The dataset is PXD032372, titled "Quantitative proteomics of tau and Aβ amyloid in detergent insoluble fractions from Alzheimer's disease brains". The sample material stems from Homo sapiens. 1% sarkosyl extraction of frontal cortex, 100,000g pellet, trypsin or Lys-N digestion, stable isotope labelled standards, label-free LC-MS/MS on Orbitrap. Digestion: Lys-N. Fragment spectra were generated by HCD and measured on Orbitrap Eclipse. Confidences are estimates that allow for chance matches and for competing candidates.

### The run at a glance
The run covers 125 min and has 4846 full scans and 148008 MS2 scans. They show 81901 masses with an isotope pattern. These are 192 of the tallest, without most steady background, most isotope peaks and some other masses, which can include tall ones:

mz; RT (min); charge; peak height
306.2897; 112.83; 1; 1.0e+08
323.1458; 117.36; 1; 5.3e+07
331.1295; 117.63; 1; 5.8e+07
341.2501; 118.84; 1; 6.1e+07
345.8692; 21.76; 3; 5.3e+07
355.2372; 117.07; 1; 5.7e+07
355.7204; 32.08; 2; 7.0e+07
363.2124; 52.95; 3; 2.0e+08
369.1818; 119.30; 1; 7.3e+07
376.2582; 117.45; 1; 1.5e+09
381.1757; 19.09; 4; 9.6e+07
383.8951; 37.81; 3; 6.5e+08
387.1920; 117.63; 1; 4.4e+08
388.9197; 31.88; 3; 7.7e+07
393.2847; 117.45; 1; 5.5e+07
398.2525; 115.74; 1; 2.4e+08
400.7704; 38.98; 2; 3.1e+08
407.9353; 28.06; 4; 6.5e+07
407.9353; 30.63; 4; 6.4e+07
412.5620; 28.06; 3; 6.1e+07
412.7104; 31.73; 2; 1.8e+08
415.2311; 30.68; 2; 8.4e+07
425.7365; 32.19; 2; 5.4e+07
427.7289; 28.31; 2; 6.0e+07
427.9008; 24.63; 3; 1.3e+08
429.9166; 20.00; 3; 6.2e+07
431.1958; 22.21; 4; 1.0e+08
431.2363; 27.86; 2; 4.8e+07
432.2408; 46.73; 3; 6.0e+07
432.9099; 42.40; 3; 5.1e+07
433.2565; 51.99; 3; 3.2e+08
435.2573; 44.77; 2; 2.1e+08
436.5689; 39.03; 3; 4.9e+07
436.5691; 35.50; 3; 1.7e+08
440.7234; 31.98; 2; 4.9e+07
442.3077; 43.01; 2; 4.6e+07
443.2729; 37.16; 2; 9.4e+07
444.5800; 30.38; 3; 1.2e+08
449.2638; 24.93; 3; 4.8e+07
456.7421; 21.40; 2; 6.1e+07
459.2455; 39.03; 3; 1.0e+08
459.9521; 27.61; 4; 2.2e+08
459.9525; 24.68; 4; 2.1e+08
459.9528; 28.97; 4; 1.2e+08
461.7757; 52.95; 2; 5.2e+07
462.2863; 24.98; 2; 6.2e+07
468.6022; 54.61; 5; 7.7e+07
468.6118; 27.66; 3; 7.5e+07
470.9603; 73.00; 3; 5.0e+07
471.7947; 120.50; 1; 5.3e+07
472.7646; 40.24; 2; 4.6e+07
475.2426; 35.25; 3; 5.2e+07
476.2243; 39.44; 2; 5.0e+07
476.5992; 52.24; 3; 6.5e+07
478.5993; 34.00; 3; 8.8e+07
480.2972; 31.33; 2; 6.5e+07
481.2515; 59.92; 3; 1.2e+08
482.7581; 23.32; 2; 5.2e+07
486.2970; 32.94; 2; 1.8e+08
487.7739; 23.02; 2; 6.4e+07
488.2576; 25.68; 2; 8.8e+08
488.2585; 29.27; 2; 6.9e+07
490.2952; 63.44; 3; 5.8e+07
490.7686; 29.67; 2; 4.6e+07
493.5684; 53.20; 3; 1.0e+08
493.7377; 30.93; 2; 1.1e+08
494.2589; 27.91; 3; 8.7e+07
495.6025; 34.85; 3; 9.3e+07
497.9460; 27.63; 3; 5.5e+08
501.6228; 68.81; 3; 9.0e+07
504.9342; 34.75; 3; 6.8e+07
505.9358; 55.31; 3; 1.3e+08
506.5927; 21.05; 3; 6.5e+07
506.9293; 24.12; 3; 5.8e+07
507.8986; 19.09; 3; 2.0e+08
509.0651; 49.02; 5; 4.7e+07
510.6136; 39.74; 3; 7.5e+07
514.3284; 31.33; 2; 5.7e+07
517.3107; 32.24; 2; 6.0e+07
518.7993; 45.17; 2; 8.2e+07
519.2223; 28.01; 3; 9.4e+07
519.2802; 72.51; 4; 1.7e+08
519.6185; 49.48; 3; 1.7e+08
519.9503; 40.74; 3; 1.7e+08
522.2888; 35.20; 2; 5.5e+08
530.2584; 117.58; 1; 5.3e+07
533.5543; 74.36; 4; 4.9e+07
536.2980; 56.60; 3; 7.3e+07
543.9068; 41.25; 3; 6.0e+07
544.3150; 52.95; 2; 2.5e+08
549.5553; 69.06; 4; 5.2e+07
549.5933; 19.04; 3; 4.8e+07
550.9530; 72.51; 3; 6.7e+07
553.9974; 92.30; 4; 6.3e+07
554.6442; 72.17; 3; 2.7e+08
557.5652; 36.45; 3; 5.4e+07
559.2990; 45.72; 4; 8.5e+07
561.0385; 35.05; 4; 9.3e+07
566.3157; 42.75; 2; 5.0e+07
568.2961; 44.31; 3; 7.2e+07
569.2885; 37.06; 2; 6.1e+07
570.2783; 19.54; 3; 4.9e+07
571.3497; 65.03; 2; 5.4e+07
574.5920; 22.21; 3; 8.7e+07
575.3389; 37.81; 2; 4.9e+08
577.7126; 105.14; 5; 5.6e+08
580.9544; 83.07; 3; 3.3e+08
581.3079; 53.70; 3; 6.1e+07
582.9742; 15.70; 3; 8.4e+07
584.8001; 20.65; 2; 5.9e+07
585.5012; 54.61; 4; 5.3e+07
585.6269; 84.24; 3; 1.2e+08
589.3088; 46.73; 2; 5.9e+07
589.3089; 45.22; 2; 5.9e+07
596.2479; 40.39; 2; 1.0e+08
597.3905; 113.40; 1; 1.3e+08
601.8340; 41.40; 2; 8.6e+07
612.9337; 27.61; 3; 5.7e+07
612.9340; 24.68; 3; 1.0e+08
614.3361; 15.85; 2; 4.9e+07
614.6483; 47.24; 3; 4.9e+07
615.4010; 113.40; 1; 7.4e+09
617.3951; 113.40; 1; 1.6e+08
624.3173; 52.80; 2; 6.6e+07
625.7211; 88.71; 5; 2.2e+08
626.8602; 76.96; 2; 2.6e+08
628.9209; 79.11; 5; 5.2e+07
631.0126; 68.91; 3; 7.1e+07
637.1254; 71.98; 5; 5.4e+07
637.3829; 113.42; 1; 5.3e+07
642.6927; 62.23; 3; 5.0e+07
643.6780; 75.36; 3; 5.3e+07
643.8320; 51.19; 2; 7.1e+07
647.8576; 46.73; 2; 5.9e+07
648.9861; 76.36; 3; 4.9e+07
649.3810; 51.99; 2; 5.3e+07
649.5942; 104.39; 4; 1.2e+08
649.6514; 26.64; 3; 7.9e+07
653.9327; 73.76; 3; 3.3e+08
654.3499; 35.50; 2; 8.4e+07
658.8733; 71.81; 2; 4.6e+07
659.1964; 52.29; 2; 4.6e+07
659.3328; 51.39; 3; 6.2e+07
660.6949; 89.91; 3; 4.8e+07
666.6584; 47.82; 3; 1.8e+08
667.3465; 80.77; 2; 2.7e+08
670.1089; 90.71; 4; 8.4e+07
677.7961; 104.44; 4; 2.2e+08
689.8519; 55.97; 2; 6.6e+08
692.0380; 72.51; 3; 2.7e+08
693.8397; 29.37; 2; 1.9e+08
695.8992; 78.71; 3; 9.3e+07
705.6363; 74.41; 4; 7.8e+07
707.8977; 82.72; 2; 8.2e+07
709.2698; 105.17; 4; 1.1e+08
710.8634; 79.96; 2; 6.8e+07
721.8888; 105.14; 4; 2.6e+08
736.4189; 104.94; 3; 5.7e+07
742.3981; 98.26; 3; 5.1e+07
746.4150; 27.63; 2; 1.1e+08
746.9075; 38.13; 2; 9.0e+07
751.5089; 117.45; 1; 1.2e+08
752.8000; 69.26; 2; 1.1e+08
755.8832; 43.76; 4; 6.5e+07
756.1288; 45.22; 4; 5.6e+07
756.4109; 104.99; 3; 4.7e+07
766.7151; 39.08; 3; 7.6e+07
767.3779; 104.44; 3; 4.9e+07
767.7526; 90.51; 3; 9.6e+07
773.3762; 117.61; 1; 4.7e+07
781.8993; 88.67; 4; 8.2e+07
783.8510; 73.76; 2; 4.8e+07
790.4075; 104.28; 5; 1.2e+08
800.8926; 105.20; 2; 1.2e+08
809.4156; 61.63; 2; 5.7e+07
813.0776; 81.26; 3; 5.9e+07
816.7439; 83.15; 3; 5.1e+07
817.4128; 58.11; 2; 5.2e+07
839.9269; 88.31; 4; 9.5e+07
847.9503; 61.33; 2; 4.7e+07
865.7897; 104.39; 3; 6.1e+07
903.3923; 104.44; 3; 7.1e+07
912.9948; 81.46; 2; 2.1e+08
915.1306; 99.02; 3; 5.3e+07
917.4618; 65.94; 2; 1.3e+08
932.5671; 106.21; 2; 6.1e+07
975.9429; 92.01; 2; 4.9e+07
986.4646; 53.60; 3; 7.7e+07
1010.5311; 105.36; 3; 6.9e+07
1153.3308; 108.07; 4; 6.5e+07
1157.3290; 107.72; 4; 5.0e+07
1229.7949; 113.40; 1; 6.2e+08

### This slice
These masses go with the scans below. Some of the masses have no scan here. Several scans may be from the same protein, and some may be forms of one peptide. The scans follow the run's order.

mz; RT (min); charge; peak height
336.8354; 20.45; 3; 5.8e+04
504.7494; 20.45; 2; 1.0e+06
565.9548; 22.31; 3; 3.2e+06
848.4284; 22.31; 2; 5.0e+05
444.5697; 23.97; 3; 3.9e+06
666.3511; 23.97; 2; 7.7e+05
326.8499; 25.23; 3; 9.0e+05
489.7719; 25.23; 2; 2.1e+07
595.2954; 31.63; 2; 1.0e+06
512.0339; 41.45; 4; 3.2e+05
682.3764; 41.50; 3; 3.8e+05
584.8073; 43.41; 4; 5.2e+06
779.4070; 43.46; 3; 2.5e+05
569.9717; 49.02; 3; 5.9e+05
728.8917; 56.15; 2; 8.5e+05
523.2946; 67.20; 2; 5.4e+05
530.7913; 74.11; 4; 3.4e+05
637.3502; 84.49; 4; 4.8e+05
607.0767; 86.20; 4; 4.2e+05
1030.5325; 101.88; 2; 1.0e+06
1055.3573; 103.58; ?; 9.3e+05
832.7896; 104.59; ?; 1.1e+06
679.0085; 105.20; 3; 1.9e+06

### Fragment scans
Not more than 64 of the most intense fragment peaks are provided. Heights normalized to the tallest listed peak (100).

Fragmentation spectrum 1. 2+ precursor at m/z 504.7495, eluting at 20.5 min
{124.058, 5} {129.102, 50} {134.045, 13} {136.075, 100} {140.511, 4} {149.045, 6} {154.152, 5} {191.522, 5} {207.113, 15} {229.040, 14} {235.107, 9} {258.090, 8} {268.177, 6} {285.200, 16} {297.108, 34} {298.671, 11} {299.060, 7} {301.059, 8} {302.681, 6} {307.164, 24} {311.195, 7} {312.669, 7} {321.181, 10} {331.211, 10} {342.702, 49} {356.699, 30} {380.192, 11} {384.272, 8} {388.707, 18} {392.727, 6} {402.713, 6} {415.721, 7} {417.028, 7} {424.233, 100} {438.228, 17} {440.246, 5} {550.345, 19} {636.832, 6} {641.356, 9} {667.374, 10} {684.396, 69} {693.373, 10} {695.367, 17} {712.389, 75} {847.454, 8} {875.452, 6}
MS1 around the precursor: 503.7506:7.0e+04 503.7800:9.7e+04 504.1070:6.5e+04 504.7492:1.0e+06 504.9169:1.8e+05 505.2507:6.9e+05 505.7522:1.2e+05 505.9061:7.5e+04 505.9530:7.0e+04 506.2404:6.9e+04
Plausible peptides:
#1 KRVPC[Carbamidomethyl]AYD	very strong, 99%
Fragment ions: immonium Y = 136.08, b6 = 712.39, a6 = 684.40, y2 = 297.11, b6^2 = 356.70, b7^2 = 438.23, b6-NH3 = 695.37, b2 = 285.20, y1 = 134.05, b5^2 = 321.18, b5 = 641.36, a7 = 847.45, b3 = 384.27, b5-NH3^2 = 312.67, b7 = 875.45, b2-NH3 = 268.18

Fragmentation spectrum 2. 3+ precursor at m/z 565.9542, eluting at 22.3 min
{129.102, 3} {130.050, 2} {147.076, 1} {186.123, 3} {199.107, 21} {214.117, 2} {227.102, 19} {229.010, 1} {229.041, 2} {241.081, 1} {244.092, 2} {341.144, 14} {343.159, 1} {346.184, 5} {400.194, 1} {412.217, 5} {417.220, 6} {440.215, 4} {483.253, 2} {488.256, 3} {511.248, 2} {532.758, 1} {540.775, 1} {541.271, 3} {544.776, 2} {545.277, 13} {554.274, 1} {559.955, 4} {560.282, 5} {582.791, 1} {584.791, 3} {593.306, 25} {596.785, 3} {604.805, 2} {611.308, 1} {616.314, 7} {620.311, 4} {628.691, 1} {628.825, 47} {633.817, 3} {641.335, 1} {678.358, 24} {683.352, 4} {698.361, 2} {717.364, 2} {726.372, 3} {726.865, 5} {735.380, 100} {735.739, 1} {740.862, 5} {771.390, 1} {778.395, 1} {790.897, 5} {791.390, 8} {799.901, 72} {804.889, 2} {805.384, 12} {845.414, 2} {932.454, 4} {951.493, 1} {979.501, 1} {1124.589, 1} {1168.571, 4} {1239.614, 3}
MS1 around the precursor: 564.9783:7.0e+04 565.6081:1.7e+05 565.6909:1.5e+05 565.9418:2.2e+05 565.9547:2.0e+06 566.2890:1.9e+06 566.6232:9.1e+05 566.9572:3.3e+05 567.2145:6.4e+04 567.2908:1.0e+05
Plausible peptides:
#1 PENVAPRSGATAGAAGGRG	very strong, 99%
Fragment ions: y17^2 = 735.38, y18^2 = 799.90, y15^2 = 628.83, y14^2 = 593.31, y16^2 = 678.36, a2 = 199.11, b2 = 227.10, b3 = 341.14, y7 = 545.28, y18-NH3^2 = 791.39, y8 = 616.31, y5 = 417.22, y17-NH3^2 = 726.87, a4 = 412.22, parent-NH3^3 = 560.28, y18-H2O^2 = 790.90, y4 = 346.18, y14-NH3 = 1168.57, parent-H2O^3 = 559.96, y15-NH3^2 = 620.31, b4 = 440.22, y12 = 932.45, y6 = 488.26, y14-NH3^2 = 584.79, y17-H2O^2 = 726.37, y15-NH3 = 1239.61, int(NV-CO) = 186.12, int(EN) = 244.09, int(NV) = 214.12, y9 = 717.36, a5 = 483.25, y11 = 845.41, b5 = 511.25, y13^2 = 544.78, b13^2 = 604.81, b11^2 = 540.78, a10 = 951.49, b10 = 979.50, int(ENV) = 343.16, y5-NH3 = 400.19

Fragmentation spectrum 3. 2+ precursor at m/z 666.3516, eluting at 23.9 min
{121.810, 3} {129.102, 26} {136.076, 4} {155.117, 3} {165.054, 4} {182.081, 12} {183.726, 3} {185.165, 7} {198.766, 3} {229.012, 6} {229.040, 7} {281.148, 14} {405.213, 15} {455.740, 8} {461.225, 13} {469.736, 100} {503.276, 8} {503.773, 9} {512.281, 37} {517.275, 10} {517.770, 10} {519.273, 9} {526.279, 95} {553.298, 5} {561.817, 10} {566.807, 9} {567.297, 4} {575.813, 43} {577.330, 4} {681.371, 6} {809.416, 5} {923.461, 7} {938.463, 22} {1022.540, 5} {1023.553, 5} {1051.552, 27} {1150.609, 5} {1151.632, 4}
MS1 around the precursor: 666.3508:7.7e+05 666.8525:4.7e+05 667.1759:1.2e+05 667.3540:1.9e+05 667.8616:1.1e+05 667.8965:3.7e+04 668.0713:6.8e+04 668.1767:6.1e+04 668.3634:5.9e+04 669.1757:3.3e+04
Plausible peptides:
#1 KAKTDHGAEIVY	strong, 90%
Fragment ions: b9^2 = 469.74, b10^2 = 526.28, b11^2 = 575.81, b10 = 1051.55, b9 = 938.46, b8^2 = 405.21, y2 = 281.15, b9-NH3^2 = 461.23, y1 = 182.08, b10-NH3^2 = 517.77, b10-H2O^2 = 517.28, b11-H2O^2 = 566.81, b6 = 681.37, b11 = 1150.61, a10 = 1023.55, b8 = 809.42, immonium Y = 136.08, b11-NH3^2 = 567.30

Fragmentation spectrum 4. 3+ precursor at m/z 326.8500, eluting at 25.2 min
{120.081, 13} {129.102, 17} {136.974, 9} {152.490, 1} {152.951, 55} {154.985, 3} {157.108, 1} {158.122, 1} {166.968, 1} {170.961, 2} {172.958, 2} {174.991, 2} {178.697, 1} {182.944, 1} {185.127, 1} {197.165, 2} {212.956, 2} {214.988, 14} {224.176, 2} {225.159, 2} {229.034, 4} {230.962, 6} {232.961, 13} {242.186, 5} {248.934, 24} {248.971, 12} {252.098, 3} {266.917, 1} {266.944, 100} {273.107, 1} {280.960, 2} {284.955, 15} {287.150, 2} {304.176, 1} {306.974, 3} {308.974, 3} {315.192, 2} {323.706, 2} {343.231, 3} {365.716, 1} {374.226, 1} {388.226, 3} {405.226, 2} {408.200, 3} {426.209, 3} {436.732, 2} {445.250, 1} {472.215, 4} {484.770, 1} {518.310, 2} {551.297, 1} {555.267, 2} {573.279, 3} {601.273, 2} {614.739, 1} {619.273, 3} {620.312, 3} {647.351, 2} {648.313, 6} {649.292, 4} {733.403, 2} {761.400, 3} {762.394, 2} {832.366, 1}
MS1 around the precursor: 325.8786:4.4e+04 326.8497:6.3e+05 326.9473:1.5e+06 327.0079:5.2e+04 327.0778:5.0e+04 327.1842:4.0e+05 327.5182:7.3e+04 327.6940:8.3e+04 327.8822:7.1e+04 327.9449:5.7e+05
Plausible peptides:
#1 KLTFRENA	strong, 90%
Fragment ions: immonium F = 120.08, b2 = 242.19, y4-NH3 = 472.22, b3 = 343.23, b6^2 = 388.23, b2-H2O = 224.18, b5-NH3^2 = 315.19, b7-NH3^2 = 436.73, b5^2 = 323.71, b2-NH3 = 225.16, b7^2 = 445.25

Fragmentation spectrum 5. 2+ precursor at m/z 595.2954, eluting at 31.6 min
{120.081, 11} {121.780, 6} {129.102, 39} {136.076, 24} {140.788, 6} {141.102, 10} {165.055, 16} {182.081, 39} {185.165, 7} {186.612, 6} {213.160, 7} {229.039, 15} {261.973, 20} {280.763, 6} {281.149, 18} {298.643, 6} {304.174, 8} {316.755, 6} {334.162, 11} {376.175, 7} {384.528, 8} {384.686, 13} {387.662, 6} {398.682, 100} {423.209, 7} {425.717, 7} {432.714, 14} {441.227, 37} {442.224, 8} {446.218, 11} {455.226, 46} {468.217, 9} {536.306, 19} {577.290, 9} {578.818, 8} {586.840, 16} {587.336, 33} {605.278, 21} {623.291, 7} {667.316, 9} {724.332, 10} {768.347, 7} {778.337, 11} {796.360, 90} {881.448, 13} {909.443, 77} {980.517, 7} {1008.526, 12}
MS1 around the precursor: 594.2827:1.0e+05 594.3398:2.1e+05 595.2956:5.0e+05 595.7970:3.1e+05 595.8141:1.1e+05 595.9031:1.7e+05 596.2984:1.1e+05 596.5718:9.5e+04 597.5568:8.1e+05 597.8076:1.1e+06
Relative to scan 3, the neutral mass is about 142.11 Da lighter. Shared peaks include that scan's y1 and y2. Shifted by that mass, divided by the ion's charge: scan 3's b8 to 667.32 (b6 here), b8^2 to 334.16 (b6^2 here), b9 to 796.36 (b7 here), b9^2 to 398.68 (b7^2 here), b10 to 909.44 (b8 here).
Plausible peptides:
#1 KTDH[Carbamidomethyl]GAEIVY	weak, 60%
#2 KTD[Carbamidomethyl]HGAEIVY	very weak, 15%
The site of the modification is ambiguous.
Fragment ions, assuming the first: b7^2 = 398.68, b7 = 796.36, b8 = 909.44, b8^2 = 455.23, y1 = 182.08, immonium Y = 136.08, y2 = 281.15, a8 = 881.45, b8-H2O^2 = 446.22, b6^2 = 334.16, b6 = 667.32, int(IV-CO) = 185.17, y7^2 = 423.21, int(IV) = 213.16, b5^2 = 298.64

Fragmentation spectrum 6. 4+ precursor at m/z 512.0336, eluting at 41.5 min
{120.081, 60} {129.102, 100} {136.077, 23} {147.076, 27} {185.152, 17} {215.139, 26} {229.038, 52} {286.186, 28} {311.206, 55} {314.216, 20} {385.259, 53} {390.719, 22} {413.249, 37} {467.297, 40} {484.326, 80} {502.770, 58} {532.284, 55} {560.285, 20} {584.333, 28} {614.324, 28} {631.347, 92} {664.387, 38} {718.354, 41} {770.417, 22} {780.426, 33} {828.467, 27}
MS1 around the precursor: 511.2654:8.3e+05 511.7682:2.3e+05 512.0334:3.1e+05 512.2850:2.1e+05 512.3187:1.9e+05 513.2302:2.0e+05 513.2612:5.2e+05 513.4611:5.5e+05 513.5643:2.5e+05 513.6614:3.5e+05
Plausible peptides:
#1 KITGC[Carbamidomethyl]ASPGKTVTIVVRGSN	weak, 60%
Fragment ions: y6 = 631.35, y5 = 532.28, b7 = 718.35, y13^2 = 664.39, y6-NH3 = 614.32, b5 = 560.29

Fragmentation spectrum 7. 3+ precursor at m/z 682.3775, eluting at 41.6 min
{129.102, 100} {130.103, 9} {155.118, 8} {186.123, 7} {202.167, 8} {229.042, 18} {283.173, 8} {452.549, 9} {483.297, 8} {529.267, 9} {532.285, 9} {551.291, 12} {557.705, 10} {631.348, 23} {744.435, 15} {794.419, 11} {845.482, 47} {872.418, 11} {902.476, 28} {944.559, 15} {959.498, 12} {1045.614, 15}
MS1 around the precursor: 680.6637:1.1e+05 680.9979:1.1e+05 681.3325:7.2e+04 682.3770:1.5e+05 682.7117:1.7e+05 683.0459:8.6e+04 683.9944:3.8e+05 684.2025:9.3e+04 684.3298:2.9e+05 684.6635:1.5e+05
Plausible peptides:
#1 KITGC[Carbamidomethyl]ASPGKTVTIVVRGSN	strong, 90%
Fragment ions: y8 = 845.48, y18^2 = 902.48, y6 = 631.35, y10 = 1045.61, y7 = 744.44, y9 = 944.56, b11^2 = 551.29, b9 = 872.42, y5 = 532.29, int(PGKTV) = 483.30, int(GK) = 186.12

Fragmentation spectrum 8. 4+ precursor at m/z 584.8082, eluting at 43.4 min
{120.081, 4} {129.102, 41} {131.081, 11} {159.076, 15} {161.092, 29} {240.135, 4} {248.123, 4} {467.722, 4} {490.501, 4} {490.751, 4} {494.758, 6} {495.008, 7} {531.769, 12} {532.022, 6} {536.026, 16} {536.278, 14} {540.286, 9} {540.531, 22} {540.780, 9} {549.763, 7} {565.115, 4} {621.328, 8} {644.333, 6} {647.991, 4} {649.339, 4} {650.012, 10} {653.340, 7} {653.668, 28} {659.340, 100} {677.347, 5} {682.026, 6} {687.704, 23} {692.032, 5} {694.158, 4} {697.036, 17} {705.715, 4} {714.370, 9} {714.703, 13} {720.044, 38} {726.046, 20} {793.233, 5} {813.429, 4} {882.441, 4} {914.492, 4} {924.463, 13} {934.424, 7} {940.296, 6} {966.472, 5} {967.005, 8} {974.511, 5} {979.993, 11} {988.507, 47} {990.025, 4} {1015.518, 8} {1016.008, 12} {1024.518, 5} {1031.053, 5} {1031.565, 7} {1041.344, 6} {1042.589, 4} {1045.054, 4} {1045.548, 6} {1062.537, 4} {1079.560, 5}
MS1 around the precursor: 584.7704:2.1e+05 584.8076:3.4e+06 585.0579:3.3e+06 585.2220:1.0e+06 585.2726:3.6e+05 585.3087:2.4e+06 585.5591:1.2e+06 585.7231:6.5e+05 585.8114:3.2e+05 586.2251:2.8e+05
Plausible peptides:
#1 KGAYQDRDKPAQIRFSNISAA	strong, 90%
Fragment ions: b17^3 = 659.34, b17^2 = 988.51, y2 = 161.09, b19^3 = 726.05, b18^3 = 697.04, b9^2 = 531.77, b17-NH3^2 = 979.99, b16^3 = 621.33, b18^2 13C = 1045.55, b19-H2O^2 = 1079.56, b8^2 = 467.72, b3-H2O^2 = 120.08, b9 = 1062.54, b3-NH3 = 240.14, b18^2 = 1045.05, y3 = 248.12

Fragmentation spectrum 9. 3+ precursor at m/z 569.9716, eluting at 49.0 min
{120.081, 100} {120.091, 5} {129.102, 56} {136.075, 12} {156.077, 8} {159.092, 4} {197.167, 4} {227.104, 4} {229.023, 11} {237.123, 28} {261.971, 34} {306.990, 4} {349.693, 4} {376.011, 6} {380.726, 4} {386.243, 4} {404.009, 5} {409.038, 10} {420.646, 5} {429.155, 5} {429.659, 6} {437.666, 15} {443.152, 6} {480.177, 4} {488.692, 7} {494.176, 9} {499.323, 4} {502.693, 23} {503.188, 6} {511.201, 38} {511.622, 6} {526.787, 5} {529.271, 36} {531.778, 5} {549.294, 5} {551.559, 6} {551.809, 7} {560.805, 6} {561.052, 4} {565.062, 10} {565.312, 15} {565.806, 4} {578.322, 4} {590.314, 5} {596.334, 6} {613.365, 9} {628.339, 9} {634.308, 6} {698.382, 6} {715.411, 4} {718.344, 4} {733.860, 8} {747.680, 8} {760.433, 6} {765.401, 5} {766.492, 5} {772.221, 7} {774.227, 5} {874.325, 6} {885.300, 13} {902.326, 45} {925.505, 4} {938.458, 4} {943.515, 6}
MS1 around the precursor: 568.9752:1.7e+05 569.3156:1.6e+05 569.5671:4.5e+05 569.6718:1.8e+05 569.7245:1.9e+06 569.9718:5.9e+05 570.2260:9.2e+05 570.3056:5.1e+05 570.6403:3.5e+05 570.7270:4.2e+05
Plausible peptides:
#1 KIGSLDN[Deamidated]ITHVPGGGNK	strong, 85%
Fragment ions: y1-H2O = 129.10, y6 = 529.27, y7 = 628.34, y15^2 = 733.86, b9 = 943.52, b6-H2O = 596.33, b10-H2O^2 = 531.78, y8 = 765.40, b11^2 = 590.31, b9-H2O = 925.51, b5 = 499.32, b4 = 386.24

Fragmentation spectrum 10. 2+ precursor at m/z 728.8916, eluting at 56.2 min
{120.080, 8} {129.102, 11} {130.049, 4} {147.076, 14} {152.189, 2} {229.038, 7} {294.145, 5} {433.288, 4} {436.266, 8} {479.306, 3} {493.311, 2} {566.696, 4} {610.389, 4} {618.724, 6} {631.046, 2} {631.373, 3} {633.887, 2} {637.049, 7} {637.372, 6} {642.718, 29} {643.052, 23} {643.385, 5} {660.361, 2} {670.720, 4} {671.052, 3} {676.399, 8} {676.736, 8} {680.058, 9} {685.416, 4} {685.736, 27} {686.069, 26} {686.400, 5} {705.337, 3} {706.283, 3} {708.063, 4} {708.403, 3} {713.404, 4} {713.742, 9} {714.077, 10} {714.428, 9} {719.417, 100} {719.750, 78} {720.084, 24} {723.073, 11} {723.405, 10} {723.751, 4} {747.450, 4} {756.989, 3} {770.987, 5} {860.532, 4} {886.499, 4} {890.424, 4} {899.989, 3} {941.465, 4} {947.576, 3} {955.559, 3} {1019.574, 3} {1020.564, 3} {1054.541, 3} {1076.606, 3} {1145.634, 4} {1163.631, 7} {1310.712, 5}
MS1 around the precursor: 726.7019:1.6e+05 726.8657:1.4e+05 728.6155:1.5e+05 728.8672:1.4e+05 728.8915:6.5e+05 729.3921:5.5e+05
Plausible peptides:
#1 KGIHPTIISESFQ	strong, 90%
Fragment ions: y1 = 147.08, b4 = 436.27, immonium F = 120.08, b11 = 1163.63, b12 = 1310.71, y2 = 294.15, b11-H2O = 1145.63, b8 = 860.53, y1-NH3 = 130.05, b7 = 747.45, b10 = 1076.61, b9 = 947.58

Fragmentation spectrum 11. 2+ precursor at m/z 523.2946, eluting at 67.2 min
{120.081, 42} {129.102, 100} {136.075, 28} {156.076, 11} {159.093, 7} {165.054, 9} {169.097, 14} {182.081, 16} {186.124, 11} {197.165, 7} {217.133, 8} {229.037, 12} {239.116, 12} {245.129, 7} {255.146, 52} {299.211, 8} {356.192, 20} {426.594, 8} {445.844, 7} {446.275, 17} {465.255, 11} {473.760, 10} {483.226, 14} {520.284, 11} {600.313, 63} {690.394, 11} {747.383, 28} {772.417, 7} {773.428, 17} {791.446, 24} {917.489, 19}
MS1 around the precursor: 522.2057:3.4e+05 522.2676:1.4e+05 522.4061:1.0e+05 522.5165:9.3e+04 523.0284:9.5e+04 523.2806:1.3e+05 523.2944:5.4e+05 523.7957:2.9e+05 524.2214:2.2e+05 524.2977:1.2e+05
Plausible peptides:
#1 KGLFPFTHV	very strong, 99%
Fragment ions: y5 = 600.31, y2 = 255.15, immonium F = 120.08, y6 = 747.38, b7 = 791.45, y3 = 356.19, y8 = 917.49, b7-H2O = 773.43, b4 = 446.28, b2-NH3 = 169.10, int(TH) = 239.12, b2 = 186.12, b6 = 690.39, b3 = 299.21, int(FP-CO) = 217.13, int(FP) = 245.13

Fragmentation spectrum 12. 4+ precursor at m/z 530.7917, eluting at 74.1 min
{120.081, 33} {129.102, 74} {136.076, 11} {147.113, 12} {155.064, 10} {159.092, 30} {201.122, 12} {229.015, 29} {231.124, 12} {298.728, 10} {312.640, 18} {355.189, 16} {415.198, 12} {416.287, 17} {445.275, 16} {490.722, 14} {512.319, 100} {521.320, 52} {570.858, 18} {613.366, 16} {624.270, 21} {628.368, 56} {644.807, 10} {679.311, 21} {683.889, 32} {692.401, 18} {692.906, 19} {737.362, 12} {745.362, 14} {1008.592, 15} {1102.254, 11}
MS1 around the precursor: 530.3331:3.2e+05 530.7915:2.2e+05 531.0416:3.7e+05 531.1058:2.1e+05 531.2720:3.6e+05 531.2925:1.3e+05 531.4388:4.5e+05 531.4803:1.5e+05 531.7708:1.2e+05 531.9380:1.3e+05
Plausible peptides:
#1 KHQDDLQDVIGRAVEIGVK	strong, 90%
Fragment ions: y10-H2O^2 = 512.32, y1-H2O = 129.10, y12^2 = 628.37, y10^2 = 521.32, y13-NH3^2 = 683.89, b5 = 624.27, y13^2 13C = 692.91, y11^2 = 570.86, b5^2 = 312.64, y13^2 = 692.40, y4 = 416.29, b8^2 = 490.72, y1 = 147.11, b6 = 737.36

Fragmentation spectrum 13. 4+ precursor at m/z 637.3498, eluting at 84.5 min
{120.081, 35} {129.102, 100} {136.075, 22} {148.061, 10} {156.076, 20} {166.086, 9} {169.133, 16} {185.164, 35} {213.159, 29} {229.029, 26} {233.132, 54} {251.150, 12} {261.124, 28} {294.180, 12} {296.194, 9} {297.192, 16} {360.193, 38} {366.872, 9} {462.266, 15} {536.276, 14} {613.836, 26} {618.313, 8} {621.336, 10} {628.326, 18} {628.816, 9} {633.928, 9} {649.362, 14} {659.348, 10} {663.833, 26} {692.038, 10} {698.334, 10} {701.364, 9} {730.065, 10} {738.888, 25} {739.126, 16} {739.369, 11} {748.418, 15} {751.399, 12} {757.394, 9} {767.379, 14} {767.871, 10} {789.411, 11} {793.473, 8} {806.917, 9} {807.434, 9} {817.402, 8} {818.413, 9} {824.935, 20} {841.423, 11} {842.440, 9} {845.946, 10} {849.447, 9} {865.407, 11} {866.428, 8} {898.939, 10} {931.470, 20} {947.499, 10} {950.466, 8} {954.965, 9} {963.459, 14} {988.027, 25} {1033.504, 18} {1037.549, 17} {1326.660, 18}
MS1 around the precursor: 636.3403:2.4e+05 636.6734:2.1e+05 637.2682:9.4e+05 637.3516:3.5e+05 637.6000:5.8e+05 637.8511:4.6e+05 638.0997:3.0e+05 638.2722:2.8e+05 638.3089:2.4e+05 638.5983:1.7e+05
Plausible peptides:
#1 M[Oxidation]LVLVLGDLHIPHRC[Carbamidomethyl]NSLPAKF	strong, 90%
Fragment ions: a2 = 233.13, b3 = 360.19, immonium F = 120.08, b2 = 261.12, y11^2 = 663.83, y17^2 = 988.03, y16^2 = 931.47, y11 = 1326.66, y18^2 = 1037.55, int(PAK) = 297.19, y4 = 462.27, y2 = 294.18, y18^3 = 692.04, y1 = 166.09, b3-CH4SO = 296.19, b8-CH4SO = 793.47

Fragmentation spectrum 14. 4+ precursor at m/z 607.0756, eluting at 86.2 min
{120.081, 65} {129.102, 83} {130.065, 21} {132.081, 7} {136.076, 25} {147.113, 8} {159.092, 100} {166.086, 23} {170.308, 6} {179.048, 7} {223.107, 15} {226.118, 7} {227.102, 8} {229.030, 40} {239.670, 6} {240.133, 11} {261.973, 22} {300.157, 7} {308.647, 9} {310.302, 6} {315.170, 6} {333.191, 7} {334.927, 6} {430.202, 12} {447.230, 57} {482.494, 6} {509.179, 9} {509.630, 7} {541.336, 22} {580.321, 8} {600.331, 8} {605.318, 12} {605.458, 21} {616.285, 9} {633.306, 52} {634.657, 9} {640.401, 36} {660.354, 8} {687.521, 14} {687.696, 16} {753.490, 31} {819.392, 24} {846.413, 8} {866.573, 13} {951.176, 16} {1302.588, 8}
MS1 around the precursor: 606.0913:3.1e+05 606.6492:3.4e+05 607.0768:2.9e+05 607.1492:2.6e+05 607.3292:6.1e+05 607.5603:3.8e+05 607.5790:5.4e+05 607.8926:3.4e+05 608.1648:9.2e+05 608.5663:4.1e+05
Plausible peptides:
#1 KGEILVIIEKPEEQWWSARN	strong, 90%
Fragment ions: immonium W = 159.09, y4 = 447.23, y5 = 633.31, b6 = 640.40, b7 = 753.49, y6 = 819.39, b5 = 541.34, b8 = 866.57, y4-NH3 = 430.20, y5-NH3 = 616.29, y5-NH3^2 = 308.65, b16^3 = 660.35, y10 = 1302.59, int(PE) = 227.10, int(GEI) = 300.16, b3 = 315.17

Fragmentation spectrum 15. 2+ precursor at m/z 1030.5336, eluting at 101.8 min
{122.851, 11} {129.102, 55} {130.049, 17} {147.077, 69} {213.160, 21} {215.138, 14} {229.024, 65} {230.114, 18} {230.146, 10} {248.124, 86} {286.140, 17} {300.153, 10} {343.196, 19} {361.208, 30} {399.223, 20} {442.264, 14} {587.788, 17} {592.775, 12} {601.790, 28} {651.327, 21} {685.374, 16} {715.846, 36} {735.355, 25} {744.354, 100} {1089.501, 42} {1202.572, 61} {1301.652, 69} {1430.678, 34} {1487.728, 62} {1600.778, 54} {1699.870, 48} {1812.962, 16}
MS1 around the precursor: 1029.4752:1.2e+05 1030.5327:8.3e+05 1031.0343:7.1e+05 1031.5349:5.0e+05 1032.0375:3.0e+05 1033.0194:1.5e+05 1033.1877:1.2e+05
Plausible peptides:
#1 KLGGTIDDC[Carbamidomethyl]ELVEGLVLTQ	very strong, 99%
Fragment ions: b14^2 = 744.35, y2 = 248.12, b12 = 1301.65, y1 = 147.08, b14 = 1487.73, b11 = 1202.57, b15 = 1600.78, b16 = 1699.87, b10 = 1089.50, b13^2 = 715.85, b13 = 1430.68, y3 = 361.21, b11^2 = 601.79, b14-H2O^2 = 735.36, int(LV) = 213.16, b12^2 = 651.33, int(LVEG) = 399.22, y3-H2O = 343.20, y2-H2O = 230.11, int(VEG) = 286.14, y1-NH3 = 130.05, b17 = 1812.96, int(TI) = 215.14, y4-H2O = 442.26, b11-H2O^2 = 592.78, int(EGL) = 300.15

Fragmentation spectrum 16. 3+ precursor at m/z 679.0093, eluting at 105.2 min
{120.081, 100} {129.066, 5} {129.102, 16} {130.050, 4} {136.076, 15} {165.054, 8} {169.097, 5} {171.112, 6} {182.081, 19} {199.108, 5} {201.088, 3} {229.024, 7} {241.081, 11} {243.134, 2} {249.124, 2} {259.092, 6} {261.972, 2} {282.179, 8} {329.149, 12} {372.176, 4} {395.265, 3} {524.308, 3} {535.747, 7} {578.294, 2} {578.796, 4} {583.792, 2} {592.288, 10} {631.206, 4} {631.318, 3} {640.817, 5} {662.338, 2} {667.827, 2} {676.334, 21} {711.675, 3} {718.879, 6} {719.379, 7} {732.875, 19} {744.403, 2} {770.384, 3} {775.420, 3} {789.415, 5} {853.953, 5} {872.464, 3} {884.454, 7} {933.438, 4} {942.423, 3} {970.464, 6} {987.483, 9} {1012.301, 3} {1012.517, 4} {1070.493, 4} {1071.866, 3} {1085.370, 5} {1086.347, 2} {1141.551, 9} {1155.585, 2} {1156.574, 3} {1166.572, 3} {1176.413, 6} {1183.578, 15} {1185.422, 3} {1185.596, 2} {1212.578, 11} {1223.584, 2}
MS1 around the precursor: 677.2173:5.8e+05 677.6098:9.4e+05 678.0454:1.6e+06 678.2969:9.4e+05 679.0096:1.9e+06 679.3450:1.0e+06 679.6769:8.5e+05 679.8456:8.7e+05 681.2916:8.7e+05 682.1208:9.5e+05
Plausible peptides:
#1 KIGDQEFDHLPALLEFY	very strong, 99%
Fragment ions: immonium F = 120.08, b12^2 = 676.33, y1 = 182.08, b13^2 = 732.88, b10 = 1183.58, immonium Y = 136.08, y2 = 329.15, b10^2 = 592.29, b3-NH3 = 282.18, b9^2 = 535.75, int(IG) = 171.11, int(PA) = 169.10, b14^2 = 789.42, b11^2 = 640.82, b4-NH3^2 = 199.11, b9 = 1070.49, b8 = 933.44, int(PALLE) = 524.31, int(LPAL) = 395.27, int(LE) = 243.13, a10 = 1155.59, b12-NH3^2 = 667.83

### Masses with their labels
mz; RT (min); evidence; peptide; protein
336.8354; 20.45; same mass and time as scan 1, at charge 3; KRVPC[Carbamidomethyl]AYD; CRKL
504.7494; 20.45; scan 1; KRVPC[Carbamidomethyl]AYD; CRKL
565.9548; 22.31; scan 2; PENVAPRSGATAGAAGGRG; CCT4
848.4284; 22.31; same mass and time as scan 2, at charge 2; PENVAPRSGATAGAAGGRG; CCT4
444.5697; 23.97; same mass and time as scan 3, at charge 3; KAKTDHGAEIVY; MAPT
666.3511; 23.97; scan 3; KAKTDHGAEIVY; MAPT
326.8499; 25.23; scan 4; KLTFRENA; MAPT
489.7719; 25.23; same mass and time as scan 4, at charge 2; KLTFRENA; MAPT
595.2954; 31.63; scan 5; KTDH[Carbamidomethyl]GAEIVY (uncertain); MAPT, if the peptide is right
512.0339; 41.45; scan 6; KITGC[Carbamidomethyl]ASPGKTVTIVVRGSN (uncertain); CCT4, if the peptide is right
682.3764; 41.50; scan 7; KITGC[Carbamidomethyl]ASPGKTVTIVVRGSN; CCT4
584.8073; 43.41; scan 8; KGAYQDRDKPAQIRFSNISAA; CCT4
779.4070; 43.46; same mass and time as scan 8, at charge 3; KGAYQDRDKPAQIRFSNISAA; CCT4
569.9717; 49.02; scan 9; KIGSLDN[Deamidated]ITHVPGGGNK; MAPT
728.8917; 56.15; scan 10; KGIHPTIISESFQ; CCT4
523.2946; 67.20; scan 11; KGLFPFTHV; CRKL
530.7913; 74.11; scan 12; KHQDDLQDVIGRAVEIGVK; TATDN1
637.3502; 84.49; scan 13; M[Oxidation]LVLVLGDLHIPHRC[Carbamidomethyl]NSLPAKF; VPS29
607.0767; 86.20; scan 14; KGEILVIIEKPEEQWWSARN; CRKL
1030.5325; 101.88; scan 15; KLGGTIDDC[Carbamidomethyl]ELVEGLVLTQ; CCT4
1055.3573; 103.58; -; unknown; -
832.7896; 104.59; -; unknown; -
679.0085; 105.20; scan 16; KIGDQEFDHLPALLEFY; CRKL

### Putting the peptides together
- Scans 1, 11, 14 and 16: 4 peptides of Crk-like protein (CRKL, P46109). These scans cover residues 72-88, 146-165, 245-252 and 283-291 of its 303 residues.
- Scans 2, 7, 8, 10 and 15: 5 peptides of T-complex protein 1 subunit delta (CCT4, P50991). These scans cover residues 2-41, 126-138, 213-231 and 375-394 of its 539 residues. Scan 6 may belong here too.
- Scans 3, 4 and 9: 3 peptides of Microtubule-associated protein tau (MAPT, P10636). These scans cover residues 670-686 and 692-711 of its 758 residues. Scan 5 may belong here too.